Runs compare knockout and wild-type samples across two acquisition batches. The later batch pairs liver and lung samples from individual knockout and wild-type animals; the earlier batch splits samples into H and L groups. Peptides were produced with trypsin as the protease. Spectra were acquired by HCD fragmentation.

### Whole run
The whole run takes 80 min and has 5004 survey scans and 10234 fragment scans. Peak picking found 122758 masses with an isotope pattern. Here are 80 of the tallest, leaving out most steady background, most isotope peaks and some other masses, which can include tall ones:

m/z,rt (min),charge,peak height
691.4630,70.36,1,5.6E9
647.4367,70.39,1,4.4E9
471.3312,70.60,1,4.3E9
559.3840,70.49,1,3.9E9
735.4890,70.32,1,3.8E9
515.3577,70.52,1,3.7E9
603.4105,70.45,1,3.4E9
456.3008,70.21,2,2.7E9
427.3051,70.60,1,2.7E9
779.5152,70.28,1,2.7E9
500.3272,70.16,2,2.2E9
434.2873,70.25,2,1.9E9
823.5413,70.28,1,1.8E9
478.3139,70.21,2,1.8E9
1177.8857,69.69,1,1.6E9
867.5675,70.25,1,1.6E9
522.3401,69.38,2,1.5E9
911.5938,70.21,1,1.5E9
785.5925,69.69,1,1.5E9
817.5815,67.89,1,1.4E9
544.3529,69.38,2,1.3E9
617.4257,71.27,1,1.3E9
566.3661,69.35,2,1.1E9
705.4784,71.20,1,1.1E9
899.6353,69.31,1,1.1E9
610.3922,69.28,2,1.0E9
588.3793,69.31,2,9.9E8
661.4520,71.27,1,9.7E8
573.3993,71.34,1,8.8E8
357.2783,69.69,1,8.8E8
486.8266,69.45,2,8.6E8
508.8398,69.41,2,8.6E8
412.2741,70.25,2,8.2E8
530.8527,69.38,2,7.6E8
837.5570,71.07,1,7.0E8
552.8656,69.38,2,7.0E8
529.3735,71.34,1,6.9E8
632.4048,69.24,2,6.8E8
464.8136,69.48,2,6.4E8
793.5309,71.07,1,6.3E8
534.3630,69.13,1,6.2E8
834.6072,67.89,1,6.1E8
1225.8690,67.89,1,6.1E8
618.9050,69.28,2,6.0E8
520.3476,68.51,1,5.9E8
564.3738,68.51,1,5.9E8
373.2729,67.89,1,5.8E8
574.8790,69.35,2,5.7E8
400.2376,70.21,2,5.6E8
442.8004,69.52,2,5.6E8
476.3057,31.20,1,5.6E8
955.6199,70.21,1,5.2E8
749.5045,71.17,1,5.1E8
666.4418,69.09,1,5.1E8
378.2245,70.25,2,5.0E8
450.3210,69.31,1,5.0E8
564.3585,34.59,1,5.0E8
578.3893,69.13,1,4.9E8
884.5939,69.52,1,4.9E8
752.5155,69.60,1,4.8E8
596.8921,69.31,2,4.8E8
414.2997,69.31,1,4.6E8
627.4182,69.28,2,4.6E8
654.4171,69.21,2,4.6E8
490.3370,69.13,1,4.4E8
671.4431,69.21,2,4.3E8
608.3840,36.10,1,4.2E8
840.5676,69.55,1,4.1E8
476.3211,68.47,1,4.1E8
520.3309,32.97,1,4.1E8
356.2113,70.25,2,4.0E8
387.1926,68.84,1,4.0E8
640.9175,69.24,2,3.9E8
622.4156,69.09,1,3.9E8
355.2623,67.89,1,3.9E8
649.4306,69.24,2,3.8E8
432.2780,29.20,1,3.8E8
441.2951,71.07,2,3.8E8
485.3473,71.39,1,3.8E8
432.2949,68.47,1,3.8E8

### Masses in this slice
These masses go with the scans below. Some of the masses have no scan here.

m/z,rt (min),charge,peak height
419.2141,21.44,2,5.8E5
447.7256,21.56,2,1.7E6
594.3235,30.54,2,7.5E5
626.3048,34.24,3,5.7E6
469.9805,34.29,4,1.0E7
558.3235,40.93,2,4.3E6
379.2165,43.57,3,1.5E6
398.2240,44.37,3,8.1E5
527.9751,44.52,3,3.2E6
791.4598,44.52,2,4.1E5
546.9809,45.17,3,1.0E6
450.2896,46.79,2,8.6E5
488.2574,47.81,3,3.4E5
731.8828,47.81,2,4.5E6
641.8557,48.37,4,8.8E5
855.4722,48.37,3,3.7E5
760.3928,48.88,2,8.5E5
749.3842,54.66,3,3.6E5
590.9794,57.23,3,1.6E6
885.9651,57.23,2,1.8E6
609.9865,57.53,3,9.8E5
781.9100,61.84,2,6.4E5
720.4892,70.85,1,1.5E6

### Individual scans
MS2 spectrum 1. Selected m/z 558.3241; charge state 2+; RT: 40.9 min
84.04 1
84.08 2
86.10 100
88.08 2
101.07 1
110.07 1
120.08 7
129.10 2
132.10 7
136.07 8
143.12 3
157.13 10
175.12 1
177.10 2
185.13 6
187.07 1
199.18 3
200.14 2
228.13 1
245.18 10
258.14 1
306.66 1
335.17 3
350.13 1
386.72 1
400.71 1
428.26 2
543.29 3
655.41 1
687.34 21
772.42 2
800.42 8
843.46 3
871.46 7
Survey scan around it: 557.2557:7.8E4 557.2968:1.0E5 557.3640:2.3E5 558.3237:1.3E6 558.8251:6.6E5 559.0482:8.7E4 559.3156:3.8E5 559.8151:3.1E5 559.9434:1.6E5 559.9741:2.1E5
Peptide call: RTAVDSGIALL [secure, 99%]
Fragment ions: [(86.10, "immonium L/I"), (132.10, "y1+"), (157.13, "internal IA-CO"), (185.13, "internal IA"), (245.18, "y2+"), (258.14, "internal SGI"), (306.66, "b6-H2O++"), (335.17, "b7-H2O++"), (400.71, "b8++"), (428.26, "b4+"), (543.29, "b5+"), (687.34, "b7+"), (772.42, "a8+"), (800.42, "b8+"), (843.46, "a9+"), (871.46, "b9+")]

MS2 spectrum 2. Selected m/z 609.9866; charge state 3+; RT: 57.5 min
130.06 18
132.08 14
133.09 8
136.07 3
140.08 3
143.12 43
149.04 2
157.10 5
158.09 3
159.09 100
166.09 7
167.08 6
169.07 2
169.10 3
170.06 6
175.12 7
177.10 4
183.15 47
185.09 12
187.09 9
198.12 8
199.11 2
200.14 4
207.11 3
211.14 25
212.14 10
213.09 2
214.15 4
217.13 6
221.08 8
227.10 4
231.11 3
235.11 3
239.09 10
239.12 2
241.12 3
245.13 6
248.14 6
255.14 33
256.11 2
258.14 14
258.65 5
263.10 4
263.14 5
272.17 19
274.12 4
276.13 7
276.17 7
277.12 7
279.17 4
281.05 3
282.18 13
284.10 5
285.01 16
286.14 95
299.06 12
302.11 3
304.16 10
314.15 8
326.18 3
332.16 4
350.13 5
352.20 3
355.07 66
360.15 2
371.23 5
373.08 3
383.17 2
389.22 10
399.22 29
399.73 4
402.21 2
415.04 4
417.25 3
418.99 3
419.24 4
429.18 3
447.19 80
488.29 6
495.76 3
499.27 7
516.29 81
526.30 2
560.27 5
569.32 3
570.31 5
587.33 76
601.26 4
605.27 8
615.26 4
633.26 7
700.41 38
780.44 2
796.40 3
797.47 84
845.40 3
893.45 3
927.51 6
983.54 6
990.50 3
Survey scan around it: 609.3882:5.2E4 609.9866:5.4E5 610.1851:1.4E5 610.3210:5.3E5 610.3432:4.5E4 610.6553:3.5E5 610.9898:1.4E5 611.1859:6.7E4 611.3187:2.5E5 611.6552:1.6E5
Peptide call: (cam)-IDIPSFDWPIAPFPR [favoured, 75%]; alternatively something else [outside chance, 25%]
Fragment ions: [(143.12, "a1+"), (157.10, "internal PS-CO"), (158.09, "y1-NH3+"), (159.09, "immonium W"), (167.08, "internal PS-H2O"), (169.10, "internal AP"), (175.12, "y1+"), (183.15, "internal IP-CO"), (185.09, "internal PS"), (207.11, "internal SF-CO"), (211.14, "internal IP"), (217.13, "internal PF-CO"), (235.11, "internal SF"), (245.13, "internal PF"), (255.14, "y2-NH3+"), (258.14, "a2+"), (258.65, "y4++"), (263.10, "internal FD"), (272.17, "y2+"), (274.12, "internal DW-CO"), (282.18, "internal PIA"), (286.14, "b2+"), (302.11, "internal DW"), (314.15, "internal PSF-H2O"), (332.16, "internal PSF"), (350.13, "internal SFD"), (371.23, "a3+"), (399.22, "b3+"), (402.21, "y3-NH3+"), (419.24, "y3+"), (447.19, "internal PSFD"), (499.27, "y4-NH3+"), (516.29, "y4+"), (526.30, "internal PIAPF"), (570.31, "y5-NH3+"), (587.33, "y5+"), (633.26, "internal PSFDW"), (700.41, "y6+"), (780.44, "y7-NH3+"), (797.47, "y7+"), (845.40, "b7+"), (983.54, "y8+")]

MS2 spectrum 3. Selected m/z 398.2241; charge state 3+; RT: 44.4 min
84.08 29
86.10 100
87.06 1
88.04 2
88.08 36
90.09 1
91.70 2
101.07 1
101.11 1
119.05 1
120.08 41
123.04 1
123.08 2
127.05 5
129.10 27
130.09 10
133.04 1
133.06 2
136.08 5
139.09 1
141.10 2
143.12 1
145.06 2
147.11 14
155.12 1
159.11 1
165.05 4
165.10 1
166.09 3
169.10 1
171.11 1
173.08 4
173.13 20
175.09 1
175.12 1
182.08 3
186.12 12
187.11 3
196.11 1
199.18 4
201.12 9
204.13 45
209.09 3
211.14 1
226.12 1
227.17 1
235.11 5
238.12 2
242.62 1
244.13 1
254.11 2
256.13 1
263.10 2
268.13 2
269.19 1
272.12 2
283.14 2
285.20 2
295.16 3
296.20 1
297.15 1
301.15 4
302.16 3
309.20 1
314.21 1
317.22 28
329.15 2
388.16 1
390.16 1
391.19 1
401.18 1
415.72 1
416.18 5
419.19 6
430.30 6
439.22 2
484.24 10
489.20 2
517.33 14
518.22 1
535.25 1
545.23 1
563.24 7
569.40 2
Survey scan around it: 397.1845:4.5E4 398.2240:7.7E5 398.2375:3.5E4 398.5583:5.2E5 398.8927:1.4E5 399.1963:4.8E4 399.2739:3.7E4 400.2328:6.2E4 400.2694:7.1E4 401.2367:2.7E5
Peptide call: (cam)-DKDFLSLIGK [favoured, 70%]; alternatively something else [outside chance, 30%]
Fragment ions: [(84.08, "immonium K-NH3"), (86.10, "immonium L/I"), (88.04, "immonium D"), (101.11, "immonium K"), (120.08, "immonium F"), (129.10, "y1-H2O+"), (130.09, "y1-NH3+"), (143.12, "internal IG-CO"), (145.06, "a1+"), (147.11, "y1+"), (159.11, "y3++"), (171.11, "internal IG"), (173.13, "internal LS-CO"), (186.12, "y2-H2O+"), (187.11, "y2-NH3+"), (199.18, "internal LI-CO"), (201.12, "internal LS"), (204.13, "y2+"), (227.17, "internal LI"), (235.11, "internal DF-CO"), (244.13, "internal KD"), (263.10, "internal DF"), (283.14, "b2-H2O+"), (296.20, "internal LSL-H2O"), (301.15, "b2+"), (314.21, "internal LSL"), (317.22, "y3+"), (391.19, "internal KDF"), (416.18, "b3+"), (430.30, "y4+"), (517.33, "y5+"), (535.25, "a4+"), (545.23, "b4-H2O+"), (563.24, "b4+")]

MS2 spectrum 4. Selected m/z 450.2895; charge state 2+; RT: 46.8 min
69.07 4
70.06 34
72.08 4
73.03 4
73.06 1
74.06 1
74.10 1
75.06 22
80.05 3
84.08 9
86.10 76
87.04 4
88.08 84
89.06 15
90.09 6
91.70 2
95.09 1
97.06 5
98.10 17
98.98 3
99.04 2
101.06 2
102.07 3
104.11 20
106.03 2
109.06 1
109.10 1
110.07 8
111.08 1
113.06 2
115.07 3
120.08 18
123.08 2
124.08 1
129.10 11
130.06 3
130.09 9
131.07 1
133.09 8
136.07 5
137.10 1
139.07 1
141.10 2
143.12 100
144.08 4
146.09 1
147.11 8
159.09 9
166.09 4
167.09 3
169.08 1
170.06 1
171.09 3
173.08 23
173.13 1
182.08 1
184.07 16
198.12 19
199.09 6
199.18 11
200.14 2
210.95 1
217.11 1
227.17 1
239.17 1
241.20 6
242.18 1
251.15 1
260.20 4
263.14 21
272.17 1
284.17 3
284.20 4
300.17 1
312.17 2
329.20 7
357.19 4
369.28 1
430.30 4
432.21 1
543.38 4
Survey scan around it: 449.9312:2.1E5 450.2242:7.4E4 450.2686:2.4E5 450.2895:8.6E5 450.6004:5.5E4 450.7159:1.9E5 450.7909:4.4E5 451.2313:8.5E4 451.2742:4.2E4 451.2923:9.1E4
Peptide call: (cam)-WLLGLLK [outside chance, 30%]; alternatively something else [favoured, 70%]
Fragment ions: [(84.08, "immonium K-NH3"), (86.10, "immonium L/I"), (129.10, "y1-H2O+"), (130.09, "y1-NH3+"), (147.11, "y1+"), (159.09, "immonium W"), (242.18, "y2-H2O+"), (260.20, "y2+"), (329.20, "a2+"), (357.19, "b2+"), (430.30, "y4+"), (543.38, "y5+")]

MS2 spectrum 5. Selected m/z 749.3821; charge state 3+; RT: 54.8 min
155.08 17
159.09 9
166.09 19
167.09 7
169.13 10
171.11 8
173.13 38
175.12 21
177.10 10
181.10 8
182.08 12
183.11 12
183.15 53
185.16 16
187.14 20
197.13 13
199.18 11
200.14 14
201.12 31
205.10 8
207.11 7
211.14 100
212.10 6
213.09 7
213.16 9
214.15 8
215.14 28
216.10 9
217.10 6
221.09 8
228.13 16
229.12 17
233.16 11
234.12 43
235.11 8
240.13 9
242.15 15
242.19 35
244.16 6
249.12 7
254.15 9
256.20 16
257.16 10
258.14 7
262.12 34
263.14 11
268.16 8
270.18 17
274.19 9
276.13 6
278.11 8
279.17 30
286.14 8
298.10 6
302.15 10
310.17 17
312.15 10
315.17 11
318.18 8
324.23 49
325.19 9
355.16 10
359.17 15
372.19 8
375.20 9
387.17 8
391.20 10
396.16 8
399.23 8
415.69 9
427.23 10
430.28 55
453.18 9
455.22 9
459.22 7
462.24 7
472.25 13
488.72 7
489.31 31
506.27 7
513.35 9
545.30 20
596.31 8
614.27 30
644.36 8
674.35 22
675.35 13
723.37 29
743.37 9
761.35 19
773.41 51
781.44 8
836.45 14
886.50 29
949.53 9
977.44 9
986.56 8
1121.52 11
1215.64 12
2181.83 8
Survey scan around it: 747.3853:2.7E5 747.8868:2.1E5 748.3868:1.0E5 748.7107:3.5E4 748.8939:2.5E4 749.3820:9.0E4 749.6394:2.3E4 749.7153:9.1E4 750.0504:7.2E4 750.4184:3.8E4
Peptide call: (cam)-IVNDDFSQVADVLVEDGVVR [probable, 90%]
Fragment ions: [(171.11, "b1+"), (175.12, "y1+"), (242.19, "a2+"), (257.16, "y2-NH3+"), (270.18, "b2+"), (274.19, "y2+"), (286.14, "internal VAD"), (315.17, "internal SQV"), (430.28, "y4+"), (545.30, "y5+"), (614.27, "b5+"), (674.35, "y6+"), (743.37, "precursor-H2O+++"), (761.35, "b6+"), (773.41, "y7+"), (886.50, "y8+")]

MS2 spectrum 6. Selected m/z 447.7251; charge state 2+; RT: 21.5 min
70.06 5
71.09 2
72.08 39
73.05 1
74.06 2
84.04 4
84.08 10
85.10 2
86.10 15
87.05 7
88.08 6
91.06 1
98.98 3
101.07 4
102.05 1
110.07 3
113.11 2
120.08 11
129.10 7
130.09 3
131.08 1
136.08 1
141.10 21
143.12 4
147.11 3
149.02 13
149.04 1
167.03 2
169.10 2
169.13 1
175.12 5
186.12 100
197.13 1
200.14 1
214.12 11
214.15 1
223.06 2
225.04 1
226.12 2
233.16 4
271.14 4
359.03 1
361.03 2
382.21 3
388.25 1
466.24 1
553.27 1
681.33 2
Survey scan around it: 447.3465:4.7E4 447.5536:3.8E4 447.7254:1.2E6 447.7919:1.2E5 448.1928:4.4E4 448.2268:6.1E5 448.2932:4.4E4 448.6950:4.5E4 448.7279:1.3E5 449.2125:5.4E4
Peptide call: (cam)-GVGASGSFR [uncertain, 45%]; alternatively something else [uncertain, 55%]
Fragment ions: [(72.08, "immonium V"), (87.05, "a1+"), (120.08, "immonium F"), (175.12, "y1+"), (186.12, "a2+"), (214.12, "b2+"), (271.14, "b3+"), (466.24, "y4+"), (553.27, "y5+"), (681.33, "y7+")]

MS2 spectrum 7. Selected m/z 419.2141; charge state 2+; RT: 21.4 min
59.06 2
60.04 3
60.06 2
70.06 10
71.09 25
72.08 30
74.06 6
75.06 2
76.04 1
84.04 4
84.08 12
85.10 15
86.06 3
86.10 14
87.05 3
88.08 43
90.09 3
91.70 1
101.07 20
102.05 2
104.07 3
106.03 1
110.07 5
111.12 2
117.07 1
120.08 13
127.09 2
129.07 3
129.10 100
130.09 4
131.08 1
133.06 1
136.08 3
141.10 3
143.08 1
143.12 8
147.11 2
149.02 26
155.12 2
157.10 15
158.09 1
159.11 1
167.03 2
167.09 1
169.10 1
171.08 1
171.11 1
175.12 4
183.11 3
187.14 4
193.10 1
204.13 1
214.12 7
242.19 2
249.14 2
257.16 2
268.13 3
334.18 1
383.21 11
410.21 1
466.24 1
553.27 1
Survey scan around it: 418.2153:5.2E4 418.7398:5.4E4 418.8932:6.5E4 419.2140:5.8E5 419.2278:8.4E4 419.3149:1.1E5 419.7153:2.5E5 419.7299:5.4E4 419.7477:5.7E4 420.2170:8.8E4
Peptide call: GVGASGSFR [probable, 95%]
Fragment ions: [(60.04, "immonium S"), (72.08, "immonium V"), (120.08, "immonium F"), (129.10, "a2+"), (157.10, "b2+"), (158.09, "y1-NH3+"), (175.12, "y1+"), (214.12, "b3+"), (268.13, "y5-H2O++"), (410.21, "precursor-H2O++"), (466.24, "y4+"), (553.27, "y5+")]

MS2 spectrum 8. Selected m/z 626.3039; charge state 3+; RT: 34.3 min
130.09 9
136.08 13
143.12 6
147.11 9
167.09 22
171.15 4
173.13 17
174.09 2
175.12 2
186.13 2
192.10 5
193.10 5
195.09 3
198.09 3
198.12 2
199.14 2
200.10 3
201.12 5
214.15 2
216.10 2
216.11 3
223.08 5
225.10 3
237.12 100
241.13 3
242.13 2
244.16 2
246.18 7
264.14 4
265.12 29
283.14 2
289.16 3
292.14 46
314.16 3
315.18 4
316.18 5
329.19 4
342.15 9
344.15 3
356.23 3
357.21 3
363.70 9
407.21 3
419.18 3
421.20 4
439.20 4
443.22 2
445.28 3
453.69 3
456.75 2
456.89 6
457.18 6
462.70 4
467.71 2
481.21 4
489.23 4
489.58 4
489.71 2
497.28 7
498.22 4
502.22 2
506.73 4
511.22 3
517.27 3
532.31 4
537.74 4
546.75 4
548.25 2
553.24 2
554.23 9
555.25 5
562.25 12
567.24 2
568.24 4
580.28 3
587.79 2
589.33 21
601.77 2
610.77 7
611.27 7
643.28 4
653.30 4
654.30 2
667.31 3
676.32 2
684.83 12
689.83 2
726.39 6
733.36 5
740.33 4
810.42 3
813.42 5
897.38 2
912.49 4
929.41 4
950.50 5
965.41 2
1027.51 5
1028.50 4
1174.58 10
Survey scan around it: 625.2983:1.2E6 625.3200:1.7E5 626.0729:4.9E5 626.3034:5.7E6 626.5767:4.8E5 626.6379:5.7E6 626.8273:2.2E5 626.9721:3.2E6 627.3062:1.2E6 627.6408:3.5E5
Peptide call: TYFPH(cam)FDVSHGSAQVK [probable, 90%]
Fragment ions: [(130.09, "y1-NH3+"), (136.08, "immonium Y"), (147.11, "y1+"), (167.09, "internal HG-CO"), (195.09, "internal HG"), (198.09, "internal GSA-H2O"), (200.10, "internal AQ"), (216.10, "internal GSA"), (225.10, "internal SH"), (237.12, "a2+"), (246.18, "y2+"), (264.14, "internal PH(cam)-CO"), (265.12, "b2+"), (292.14, "internal PH(cam)"), (314.16, "internal H(cam)F-CO"), (342.15, "internal H(cam)F"), (344.15, "internal GSAQ"), (356.23, "y3-H2O+"), (357.21, "y3-NH3+"), (363.70, "y7++"), (407.21, "y8++"), (445.28, "y4+"), (456.75, "y9++"), (457.18, "internal H(cam)FD"), (532.31, "y5+"), (554.23, "internal PH(cam)FD"), (587.79, "y11++"), (589.33, "y6+"), (653.30, "internal PH(cam)FDV"), (676.32, "y12-NH3++"), (684.83, "y12++"), (726.39, "y7+"), (733.36, "y13++"), (740.33, "internal PH(cam)FDVS"), (813.42, "y8+"), (912.49, "y9+"), (965.41, "b7+"), (1027.51, "y10+"), (1174.58, "y11+")]

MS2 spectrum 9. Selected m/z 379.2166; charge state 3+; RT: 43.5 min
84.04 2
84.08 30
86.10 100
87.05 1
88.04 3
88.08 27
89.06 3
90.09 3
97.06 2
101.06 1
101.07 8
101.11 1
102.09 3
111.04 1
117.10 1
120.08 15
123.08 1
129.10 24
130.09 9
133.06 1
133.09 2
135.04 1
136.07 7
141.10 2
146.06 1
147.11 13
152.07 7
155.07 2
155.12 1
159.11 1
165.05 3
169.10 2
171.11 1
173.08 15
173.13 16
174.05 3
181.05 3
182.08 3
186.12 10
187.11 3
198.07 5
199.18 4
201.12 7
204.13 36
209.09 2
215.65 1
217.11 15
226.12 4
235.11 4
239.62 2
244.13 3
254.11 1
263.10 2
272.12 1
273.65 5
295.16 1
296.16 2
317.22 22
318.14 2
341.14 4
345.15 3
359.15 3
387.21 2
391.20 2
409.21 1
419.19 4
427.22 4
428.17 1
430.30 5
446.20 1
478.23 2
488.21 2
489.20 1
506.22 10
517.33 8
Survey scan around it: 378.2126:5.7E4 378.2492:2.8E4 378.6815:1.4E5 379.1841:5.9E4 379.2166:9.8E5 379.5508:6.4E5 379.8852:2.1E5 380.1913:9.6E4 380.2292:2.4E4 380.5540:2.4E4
Peptide call: DKDFLSLIGK [secure, 99%]
Fragment ions: [(84.08, "immonium K-NH3"), (86.10, "immonium L/I"), (88.04, "a1+"), (101.11, "immonium K"), (120.08, "immonium F"), (129.10, "y1-H2O+"), (130.09, "y1-NH3+"), (147.11, "y1+"), (159.11, "y3++"), (171.11, "internal IG"), (173.13, "internal LS-CO"), (186.12, "y2-H2O+"), (187.11, "y2-NH3+"), (201.12, "internal LS"), (204.13, "y2+"), (215.65, "y4++"), (226.12, "b2-H2O+"), (235.11, "internal DF-CO"), (244.13, "b2+"), (263.10, "internal DF"), (317.22, "y3+"), (341.14, "b3-H2O+"), (359.15, "b3+"), (391.20, "internal KDF"), (430.30, "y4+"), (478.23, "a4+"), (488.21, "b4-H2O+"), (506.22, "b4+"), (517.33, "y5+")]

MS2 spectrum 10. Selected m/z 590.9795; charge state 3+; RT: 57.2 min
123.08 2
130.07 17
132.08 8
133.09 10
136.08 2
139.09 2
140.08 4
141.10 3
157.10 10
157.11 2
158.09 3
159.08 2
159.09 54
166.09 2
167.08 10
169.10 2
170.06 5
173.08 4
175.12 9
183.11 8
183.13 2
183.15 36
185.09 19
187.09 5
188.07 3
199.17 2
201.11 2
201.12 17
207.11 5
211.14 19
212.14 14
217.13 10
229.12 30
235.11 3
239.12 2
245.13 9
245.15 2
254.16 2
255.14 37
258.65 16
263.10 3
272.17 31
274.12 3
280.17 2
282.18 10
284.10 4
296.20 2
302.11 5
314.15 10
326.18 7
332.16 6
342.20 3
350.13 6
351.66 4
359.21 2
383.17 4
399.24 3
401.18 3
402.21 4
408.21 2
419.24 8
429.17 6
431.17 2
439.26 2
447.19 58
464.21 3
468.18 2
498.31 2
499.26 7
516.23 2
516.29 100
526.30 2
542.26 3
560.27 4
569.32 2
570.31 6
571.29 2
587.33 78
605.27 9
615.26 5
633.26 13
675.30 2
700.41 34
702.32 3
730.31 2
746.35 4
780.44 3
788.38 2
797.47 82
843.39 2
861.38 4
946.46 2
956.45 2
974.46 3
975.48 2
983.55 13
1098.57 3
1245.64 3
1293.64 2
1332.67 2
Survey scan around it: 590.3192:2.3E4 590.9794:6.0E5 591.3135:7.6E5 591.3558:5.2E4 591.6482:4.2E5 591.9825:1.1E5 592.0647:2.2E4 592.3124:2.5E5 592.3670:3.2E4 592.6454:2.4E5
Peptide call: IDIPSFDWPIAPFPR [secure, 99%]
Fragment ions: [(141.10, "internal AP-CO"), (157.10, "internal PS-CO"), (157.11, "y1-H2O+"), (158.09, "y1-NH3+"), (159.09, "immonium W"), (167.08, "internal PS-H2O"), (169.10, "internal AP"), (175.12, "y1+"), (183.15, "internal IP-CO"), (185.09, "internal PS"), (201.12, "a2+"), (207.11, "internal SF-CO"), (211.14, "internal IP"), (217.13, "internal PF-CO"), (229.12, "b2+"), (235.11, "internal SF"), (245.13, "internal PF"), (254.16, "y2-H2O+"), (255.14, "y2-NH3+"), (258.65, "y4++"), (263.10, "internal FD"), (272.17, "y2+"), (274.12, "internal DW-CO"), (282.18, "internal PIA"), (302.11, "internal DW"), (314.15, "internal PSF-H2O"), (332.16, "internal PSF"), (342.20, "b3+"), (350.13, "internal SFD"), (399.24, "y7++"), (402.21, "y3-NH3+"), (419.24, "y3+"), (439.26, "b4+"), (447.19, "internal PSFD"), (499.26, "y4-NH3+"), (516.29, "y4+"), (526.30, "internal PIAPF"), (587.33, "y5+"), (633.26, "internal PSFDW"), (700.41, "y6+"), (780.44, "y7-NH3+"), (788.38, "b7+"), (797.47, "y7+"), (946.46, "a8+"), (956.45, "b8-H2O+"), (974.46, "b8+"), (983.55, "y8+"), (1098.57, "y9+"), (1245.64, "y10+"), (1332.67, "y11+")]

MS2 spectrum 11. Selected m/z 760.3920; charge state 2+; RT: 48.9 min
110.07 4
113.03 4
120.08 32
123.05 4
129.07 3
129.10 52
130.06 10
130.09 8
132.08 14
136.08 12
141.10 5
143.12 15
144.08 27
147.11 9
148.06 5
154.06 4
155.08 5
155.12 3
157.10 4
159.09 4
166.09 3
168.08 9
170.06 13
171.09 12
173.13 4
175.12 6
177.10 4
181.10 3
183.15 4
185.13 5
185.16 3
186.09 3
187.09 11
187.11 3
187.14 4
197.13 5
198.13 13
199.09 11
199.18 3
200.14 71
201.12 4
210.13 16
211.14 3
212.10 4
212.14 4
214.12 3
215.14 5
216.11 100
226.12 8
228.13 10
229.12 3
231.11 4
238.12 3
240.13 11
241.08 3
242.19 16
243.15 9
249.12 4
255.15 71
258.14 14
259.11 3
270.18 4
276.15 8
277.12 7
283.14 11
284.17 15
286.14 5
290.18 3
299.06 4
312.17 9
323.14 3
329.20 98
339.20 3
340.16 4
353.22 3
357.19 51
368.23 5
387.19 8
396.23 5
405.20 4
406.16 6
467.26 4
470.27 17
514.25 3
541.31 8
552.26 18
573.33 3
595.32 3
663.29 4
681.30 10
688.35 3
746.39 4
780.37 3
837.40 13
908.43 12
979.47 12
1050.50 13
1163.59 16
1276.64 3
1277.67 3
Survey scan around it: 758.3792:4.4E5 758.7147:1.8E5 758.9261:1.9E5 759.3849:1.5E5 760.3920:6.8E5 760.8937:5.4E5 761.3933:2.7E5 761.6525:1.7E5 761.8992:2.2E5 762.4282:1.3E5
Peptide call: (cam)-WLLAAAGVEFEEK [uncertain, 40%]; alternatively something else [uncertain, 60%]
Fragment ions: [(120.08, "immonium F"), (129.07, "internal AG"), (129.10, "y1-H2O+"), (130.09, "y1-NH3+"), (147.11, "y1+"), (157.10, "internal GV"), (159.09, "immonium W"), (185.13, "internal LA"), (201.12, "internal VE-CO"), (214.12, "internal AAA"), (216.11, "a1+"), (228.13, "internal AGV"), (229.12, "internal VE"), (249.12, "internal EF-CO"), (258.14, "y2-H2O+"), (259.11, "internal EF-H2O"), (276.15, "y2+"), (277.12, "internal EF"), (286.14, "internal GVE"), (329.20, "a2+"), (357.19, "b2+"), (387.19, "y3-H2O+"), (405.20, "y3+"), (406.16, "internal EFE"), (470.27, "b3+"), (541.31, "b4+"), (552.26, "y4+"), (663.29, "y5-H2O+"), (681.30, "y5+"), (780.37, "y6+"), (837.40, "y7+"), (908.43, "y8+"), (979.47, "y9+"), (1050.50, "y10+"), (1163.59, "y11+")]

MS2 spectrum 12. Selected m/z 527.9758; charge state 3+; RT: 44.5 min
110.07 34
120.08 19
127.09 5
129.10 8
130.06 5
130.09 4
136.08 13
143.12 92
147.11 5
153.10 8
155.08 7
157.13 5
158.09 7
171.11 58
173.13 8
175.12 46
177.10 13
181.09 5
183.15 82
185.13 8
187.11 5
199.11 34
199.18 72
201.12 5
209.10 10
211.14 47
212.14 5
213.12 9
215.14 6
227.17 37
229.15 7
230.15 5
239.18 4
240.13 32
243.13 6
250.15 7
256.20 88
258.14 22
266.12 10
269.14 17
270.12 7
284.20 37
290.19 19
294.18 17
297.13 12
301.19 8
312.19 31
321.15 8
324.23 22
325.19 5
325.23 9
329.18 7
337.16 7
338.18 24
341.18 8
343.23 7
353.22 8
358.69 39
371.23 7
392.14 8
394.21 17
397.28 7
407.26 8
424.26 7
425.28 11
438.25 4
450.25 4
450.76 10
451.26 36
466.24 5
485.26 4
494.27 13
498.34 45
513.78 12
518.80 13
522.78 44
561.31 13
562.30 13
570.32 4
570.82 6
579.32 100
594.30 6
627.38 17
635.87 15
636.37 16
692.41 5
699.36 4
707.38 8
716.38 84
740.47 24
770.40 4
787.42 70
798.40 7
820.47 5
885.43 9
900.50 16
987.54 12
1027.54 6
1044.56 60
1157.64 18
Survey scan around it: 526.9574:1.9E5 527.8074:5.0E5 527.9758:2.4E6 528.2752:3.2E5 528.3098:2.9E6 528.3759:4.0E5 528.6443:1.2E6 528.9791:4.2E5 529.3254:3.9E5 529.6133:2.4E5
Peptide call: TPILLGSLAHQIYR [secure, 99%]
Fragment ions: [(110.07, "immonium H"), (136.08, "immonium Y"), (157.13, "internal LA-CO"), (158.09, "y1-NH3+"), (171.11, "a2+"), (173.13, "internal SL-CO"), (175.12, "y1+"), (181.09, "b2-H2O+"), (183.15, "internal PI-CO"), (185.13, "internal LA"), (199.11, "b2+"), (199.18, "internal IL-CO"), (201.12, "internal SL"), (209.10, "internal AH"), (211.14, "internal PI"), (227.17, "internal IL"), (240.13, "internal LGS-H2O"), (258.14, "internal LGS"), (266.12, "internal HQ"), (284.20, "a3+"), (294.18, "b3-H2O+"), (312.19, "b3+"), (321.15, "y2-NH3+"), (324.23, "internal PIL"), (329.18, "internal GSLA"), (337.16, "internal AHQ"), (338.18, "y2+"), (358.69, "y5++"), (371.23, "internal LLGS"), (394.21, "y6++"), (407.26, "b4-H2O+"), (425.28, "b4+"), (450.25, "internal LAHQ"), (450.76, "y7++"), (451.26, "y3+"), (485.26, "y8-H2O++"), (494.27, "y8++"), (513.78, "y9-H2O++"), (522.78, "y9++"), (561.31, "y4-H2O+"), (562.30, "y4-NH3+"), (570.32, "y10-H2O++"), (570.82, "y10-NH3++"), (579.32, "y4+"), (635.87, "y11++"), (636.37, "y11++ isotope"), (692.41, "y12++"), (699.36, "y5-NH3+"), (716.38, "y5+"), (770.40, "y6-NH3+"), (787.42, "y6+"), (900.50, "y7+"), (987.54, "y8+"), (1044.56, "y9+"), (1157.64, "y10+")]

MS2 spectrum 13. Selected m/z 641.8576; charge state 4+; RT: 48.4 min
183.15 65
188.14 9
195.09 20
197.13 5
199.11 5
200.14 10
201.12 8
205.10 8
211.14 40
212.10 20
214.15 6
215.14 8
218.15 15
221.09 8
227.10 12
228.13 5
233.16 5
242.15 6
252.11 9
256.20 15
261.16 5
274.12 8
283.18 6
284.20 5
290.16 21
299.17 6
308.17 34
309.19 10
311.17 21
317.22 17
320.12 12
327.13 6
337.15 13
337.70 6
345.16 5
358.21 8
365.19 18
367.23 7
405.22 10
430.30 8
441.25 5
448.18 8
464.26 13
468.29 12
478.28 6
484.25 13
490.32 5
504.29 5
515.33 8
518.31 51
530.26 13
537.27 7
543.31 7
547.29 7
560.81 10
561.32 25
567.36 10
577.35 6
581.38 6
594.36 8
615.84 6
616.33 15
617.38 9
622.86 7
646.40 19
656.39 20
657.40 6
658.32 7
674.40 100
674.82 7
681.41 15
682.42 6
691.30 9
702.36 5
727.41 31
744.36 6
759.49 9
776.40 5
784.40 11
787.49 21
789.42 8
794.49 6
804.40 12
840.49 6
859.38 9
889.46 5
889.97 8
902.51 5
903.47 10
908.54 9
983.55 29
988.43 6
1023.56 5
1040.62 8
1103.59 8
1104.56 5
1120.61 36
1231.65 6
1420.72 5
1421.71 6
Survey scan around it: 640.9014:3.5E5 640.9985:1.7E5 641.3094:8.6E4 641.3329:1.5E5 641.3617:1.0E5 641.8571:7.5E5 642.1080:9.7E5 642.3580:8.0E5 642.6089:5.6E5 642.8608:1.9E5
Peptide call: HGIPIVGIPLFGDQPDNINHIVAK [secure, 99%]
Fragment ions: [(183.15, "internal IP-CO"), (195.09, "b2+"), (200.14, "y2-H2O+"), (201.12, "y2-NH3+"), (205.10, "internal FG"), (211.14, "internal IP"), (218.15, "y2+"), (228.13, "internal NI"), (233.16, "internal LF-CO"), (252.11, "internal NH"), (261.16, "internal LF"), (284.20, "internal IVA"), (290.16, "b3-H2O+"), (308.17, "b3+"), (309.19, "b6++"), (317.22, "y3+"), (320.12, "internal FGD"), (327.13, "internal PDN"), (337.70, "b7++"), (358.21, "internal PLF"), (365.19, "internal INH"), (367.23, "internal PIVG"), (405.22, "b4+"), (430.30, "y4+"), (448.18, "internal FGDQ"), (464.26, "internal NHIV"), (478.28, "internal INHI"), (490.32, "b10-H2O++"), (518.31, "b5+"), (530.26, "internal PLFGD"), (560.81, "y10++"), (567.36, "y5+"), (615.84, "y11-H2O++"), (616.33, "y11-NH3++"), (617.38, "b6+"), (646.40, "a7+"), (656.39, "b7-H2O+"), (658.32, "internal PLFGDQ"), (674.40, "b7+"), (681.41, "y6+"), (759.49, "a8+"), (784.40, "y14++"), (787.49, "b8+"), (794.49, "y7+"), (889.46, "y16++"), (889.97, "y16++ isotope"), (908.54, "y8+"), (1023.56, "y9+"), (1103.59, "y10-NH3+"), (1120.61, "y10+"), (1231.65, "y11-NH3+"), (1420.72, "y13+")]

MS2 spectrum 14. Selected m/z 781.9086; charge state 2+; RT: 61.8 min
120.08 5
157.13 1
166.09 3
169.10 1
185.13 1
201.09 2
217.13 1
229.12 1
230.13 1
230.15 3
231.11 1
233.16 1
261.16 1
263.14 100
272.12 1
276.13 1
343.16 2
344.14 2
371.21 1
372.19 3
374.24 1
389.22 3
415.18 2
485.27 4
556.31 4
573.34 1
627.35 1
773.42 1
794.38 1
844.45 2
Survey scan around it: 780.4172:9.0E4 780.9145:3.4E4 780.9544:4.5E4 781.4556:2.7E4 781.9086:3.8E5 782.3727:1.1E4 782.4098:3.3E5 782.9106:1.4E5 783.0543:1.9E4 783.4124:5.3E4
Peptide call: QFLLAAEAIDDIPF [secure, 99%]
Fragment ions: [(120.08, "immonium F"), (157.13, "internal LA-CO"), (166.09, "y1+"), (185.13, "internal LA"), (201.09, "internal AE"), (229.12, "internal ID"), (233.16, "internal FL-CO"), (261.16, "internal FL"), (263.14, "y2+"), (272.12, "internal AAE"), (276.13, "b2+"), (343.16, "internal AAEA"), (344.14, "internal IDD"), (371.21, "b3-H2O+"), (372.19, "b3-NH3+"), (374.24, "internal FLL"), (389.22, "b3+"), (415.18, "internal AIDD"), (485.27, "b4-NH3+"), (556.31, "b5-NH3+"), (573.34, "b5+"), (773.42, "b7+"), (844.45, "b8+")]

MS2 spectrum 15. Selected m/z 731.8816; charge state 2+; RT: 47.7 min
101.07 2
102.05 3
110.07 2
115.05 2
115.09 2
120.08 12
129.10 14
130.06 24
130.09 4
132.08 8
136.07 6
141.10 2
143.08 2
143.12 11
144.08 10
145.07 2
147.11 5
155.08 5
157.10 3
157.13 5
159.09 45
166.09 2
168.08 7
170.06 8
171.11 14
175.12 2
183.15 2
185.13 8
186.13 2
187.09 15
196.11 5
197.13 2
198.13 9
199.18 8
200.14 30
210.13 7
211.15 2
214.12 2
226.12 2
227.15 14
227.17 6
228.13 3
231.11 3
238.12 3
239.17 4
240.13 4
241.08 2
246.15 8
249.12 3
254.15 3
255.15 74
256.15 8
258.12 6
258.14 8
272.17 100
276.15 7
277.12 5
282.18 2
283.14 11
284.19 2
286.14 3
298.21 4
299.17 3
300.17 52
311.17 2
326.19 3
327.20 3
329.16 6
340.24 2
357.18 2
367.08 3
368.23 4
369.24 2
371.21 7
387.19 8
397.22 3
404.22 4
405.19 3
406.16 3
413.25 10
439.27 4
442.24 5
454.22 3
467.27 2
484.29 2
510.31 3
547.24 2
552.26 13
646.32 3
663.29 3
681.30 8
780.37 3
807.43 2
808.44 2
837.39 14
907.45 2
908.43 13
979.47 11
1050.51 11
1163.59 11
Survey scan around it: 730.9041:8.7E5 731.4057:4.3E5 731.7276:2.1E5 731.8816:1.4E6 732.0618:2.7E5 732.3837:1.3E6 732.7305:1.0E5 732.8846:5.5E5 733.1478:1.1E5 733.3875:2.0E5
Peptide call: WLLAAAGVEFEEK [secure, 99%]
Fragment ions: [(102.05, "immonium E"), (115.09, "internal AA-CO"), (120.08, "immonium F"), (129.10, "y1-H2O+"), (130.09, "y1-NH3+"), (143.08, "internal AA"), (147.11, "y1+"), (157.10, "internal GV"), (157.13, "internal LA-CO"), (159.09, "immonium W"), (185.13, "internal LA"), (199.18, "internal LL-CO"), (214.12, "internal AAA"), (227.17, "internal LL"), (228.13, "internal AGV"), (249.12, "internal EF-CO"), (258.14, "y2-H2O+"), (272.17, "a2+"), (276.15, "y2+"), (277.12, "internal EF"), (286.14, "internal GVE"), (299.17, "internal AAGV"), (300.17, "b2+"), (327.20, "internal LAAA"), (357.18, "internal AGVE"), (387.19, "y3-H2O+"), (405.19, "y3+"), (406.16, "internal EFE"), (413.25, "b3+"), (484.29, "b4+"), (552.26, "y4+"), (663.29, "y5-H2O+"), (681.30, "y5+"), (780.37, "y6+"), (837.39, "y7+"), (908.43, "y8+"), (979.47, "y9+"), (1050.51, "y10+"), (1163.59, "y11+")]

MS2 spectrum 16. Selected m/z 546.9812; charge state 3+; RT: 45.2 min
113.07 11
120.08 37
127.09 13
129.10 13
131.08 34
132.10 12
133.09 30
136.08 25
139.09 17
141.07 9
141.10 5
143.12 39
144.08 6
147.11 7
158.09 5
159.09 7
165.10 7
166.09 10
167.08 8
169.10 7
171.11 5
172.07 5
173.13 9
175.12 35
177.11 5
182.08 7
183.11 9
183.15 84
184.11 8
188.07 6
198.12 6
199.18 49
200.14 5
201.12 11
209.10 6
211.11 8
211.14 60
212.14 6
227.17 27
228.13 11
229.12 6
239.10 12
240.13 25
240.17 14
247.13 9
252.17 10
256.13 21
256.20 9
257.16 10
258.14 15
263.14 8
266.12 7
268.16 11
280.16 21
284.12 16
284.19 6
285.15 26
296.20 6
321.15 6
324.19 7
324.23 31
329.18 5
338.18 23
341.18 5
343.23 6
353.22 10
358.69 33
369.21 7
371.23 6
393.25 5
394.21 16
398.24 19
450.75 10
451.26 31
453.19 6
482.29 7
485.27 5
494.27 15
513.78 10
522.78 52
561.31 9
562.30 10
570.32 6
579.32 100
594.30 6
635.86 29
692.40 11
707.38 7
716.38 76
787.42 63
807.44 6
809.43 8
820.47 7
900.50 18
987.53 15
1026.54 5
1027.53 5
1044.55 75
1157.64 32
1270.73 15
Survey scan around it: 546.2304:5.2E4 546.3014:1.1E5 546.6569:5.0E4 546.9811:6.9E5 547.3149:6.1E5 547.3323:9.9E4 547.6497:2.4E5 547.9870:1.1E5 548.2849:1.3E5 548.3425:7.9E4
Relative to scan 12, this peptide measures about 57.02 Da heavier. Shared peaks include scan 12's y7++, y8+, y8++, y9+, y9++, y10+, y11++ and y12++. Shifted by that mass: scan 12's b2+ to 256.13, b3+ to 369.21, b4+ to 482.29.
Peptide call: (cam)-TPILLGSLAHQIYR [uncertain, 55%]; alternatively something else [uncertain, 45%]
Fragment ions: [(131.08, "a1+"), (136.08, "immonium Y"), (143.12, "internal LG-CO"), (158.09, "y1-NH3+"), (171.11, "internal LG"), (173.13, "internal SL-CO"), (175.12, "y1+"), (183.11, "internal SL-H2O"), (183.15, "internal PI-CO"), (199.18, "internal IL-CO"), (201.12, "internal SL"), (209.10, "internal AH"), (211.14, "internal PI"), (227.17, "internal IL"), (228.13, "a2+"), (240.13, "internal LGS-H2O"), (256.13, "b2+"), (258.14, "internal LGS"), (266.12, "internal HQ"), (284.19, "internal LLG"), (321.15, "y2-NH3+"), (324.23, "internal PIL"), (329.18, "internal GSLA"), (338.18, "y2+"), (358.69, "y5++"), (369.21, "b3+"), (371.23, "internal LLGS"), (394.21, "y6++"), (450.75, "y7++"), (451.26, "y3+"), (482.29, "b4+"), (485.27, "y8-H2O++"), (494.27, "y8++"), (513.78, "y9-H2O++"), (522.78, "y9++"), (561.31, "y4-H2O+"), (562.30, "y4-NH3+"), (570.32, "y10-H2O++"), (579.32, "y4+"), (635.86, "y11++"), (692.40, "y12++"), (716.38, "y5+"), (787.42, "y6+"), (900.50, "y7+"), (987.53, "y8+"), (1026.54, "y9-H2O+"), (1027.53, "y9-NH3+"), (1044.55, "y9+"), (1157.64, "y10+"), (1270.73, "y11+")]

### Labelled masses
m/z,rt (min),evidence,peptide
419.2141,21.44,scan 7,GVGASGSFR
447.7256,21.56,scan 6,(cam)-GVGASGSFR (only a guess)
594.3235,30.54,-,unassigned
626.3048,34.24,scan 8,TYFPH(cam)FDVSHGSAQVK
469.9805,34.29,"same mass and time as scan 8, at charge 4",TYFPH(cam)FDVSHGSAQVK
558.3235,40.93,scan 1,RTAVDSGIALL
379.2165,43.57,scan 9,DKDFLSLIGK
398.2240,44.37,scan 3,(cam)-DKDFLSLIGK (uncertain)
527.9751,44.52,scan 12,TPILLGSLAHQIYR
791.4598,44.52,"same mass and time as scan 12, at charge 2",TPILLGSLAHQIYR
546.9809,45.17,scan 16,(cam)-TPILLGSLAHQIYR (uncertain)
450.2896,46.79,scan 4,(cam)-WLLGLLK (only a guess)
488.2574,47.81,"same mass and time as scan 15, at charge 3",WLLAAAGVEFEEK
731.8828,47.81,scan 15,WLLAAAGVEFEEK
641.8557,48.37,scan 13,HGIPIVGIPLFGDQPDNINHIVAK
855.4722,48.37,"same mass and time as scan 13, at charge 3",HGIPIVGIPLFGDQPDNINHIVAK
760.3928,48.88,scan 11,(cam)-WLLAAAGVEFEEK (only a guess)
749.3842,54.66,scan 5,(cam)-IVNDDFSQVADVLVEDGVVR
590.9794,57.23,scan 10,IDIPSFDWPIAPFPR
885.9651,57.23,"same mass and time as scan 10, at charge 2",IDIPSFDWPIAPFPR
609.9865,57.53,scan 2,(cam)-IDIPSFDWPIAPFPR (uncertain)
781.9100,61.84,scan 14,QFLLAAEAIDDIPF
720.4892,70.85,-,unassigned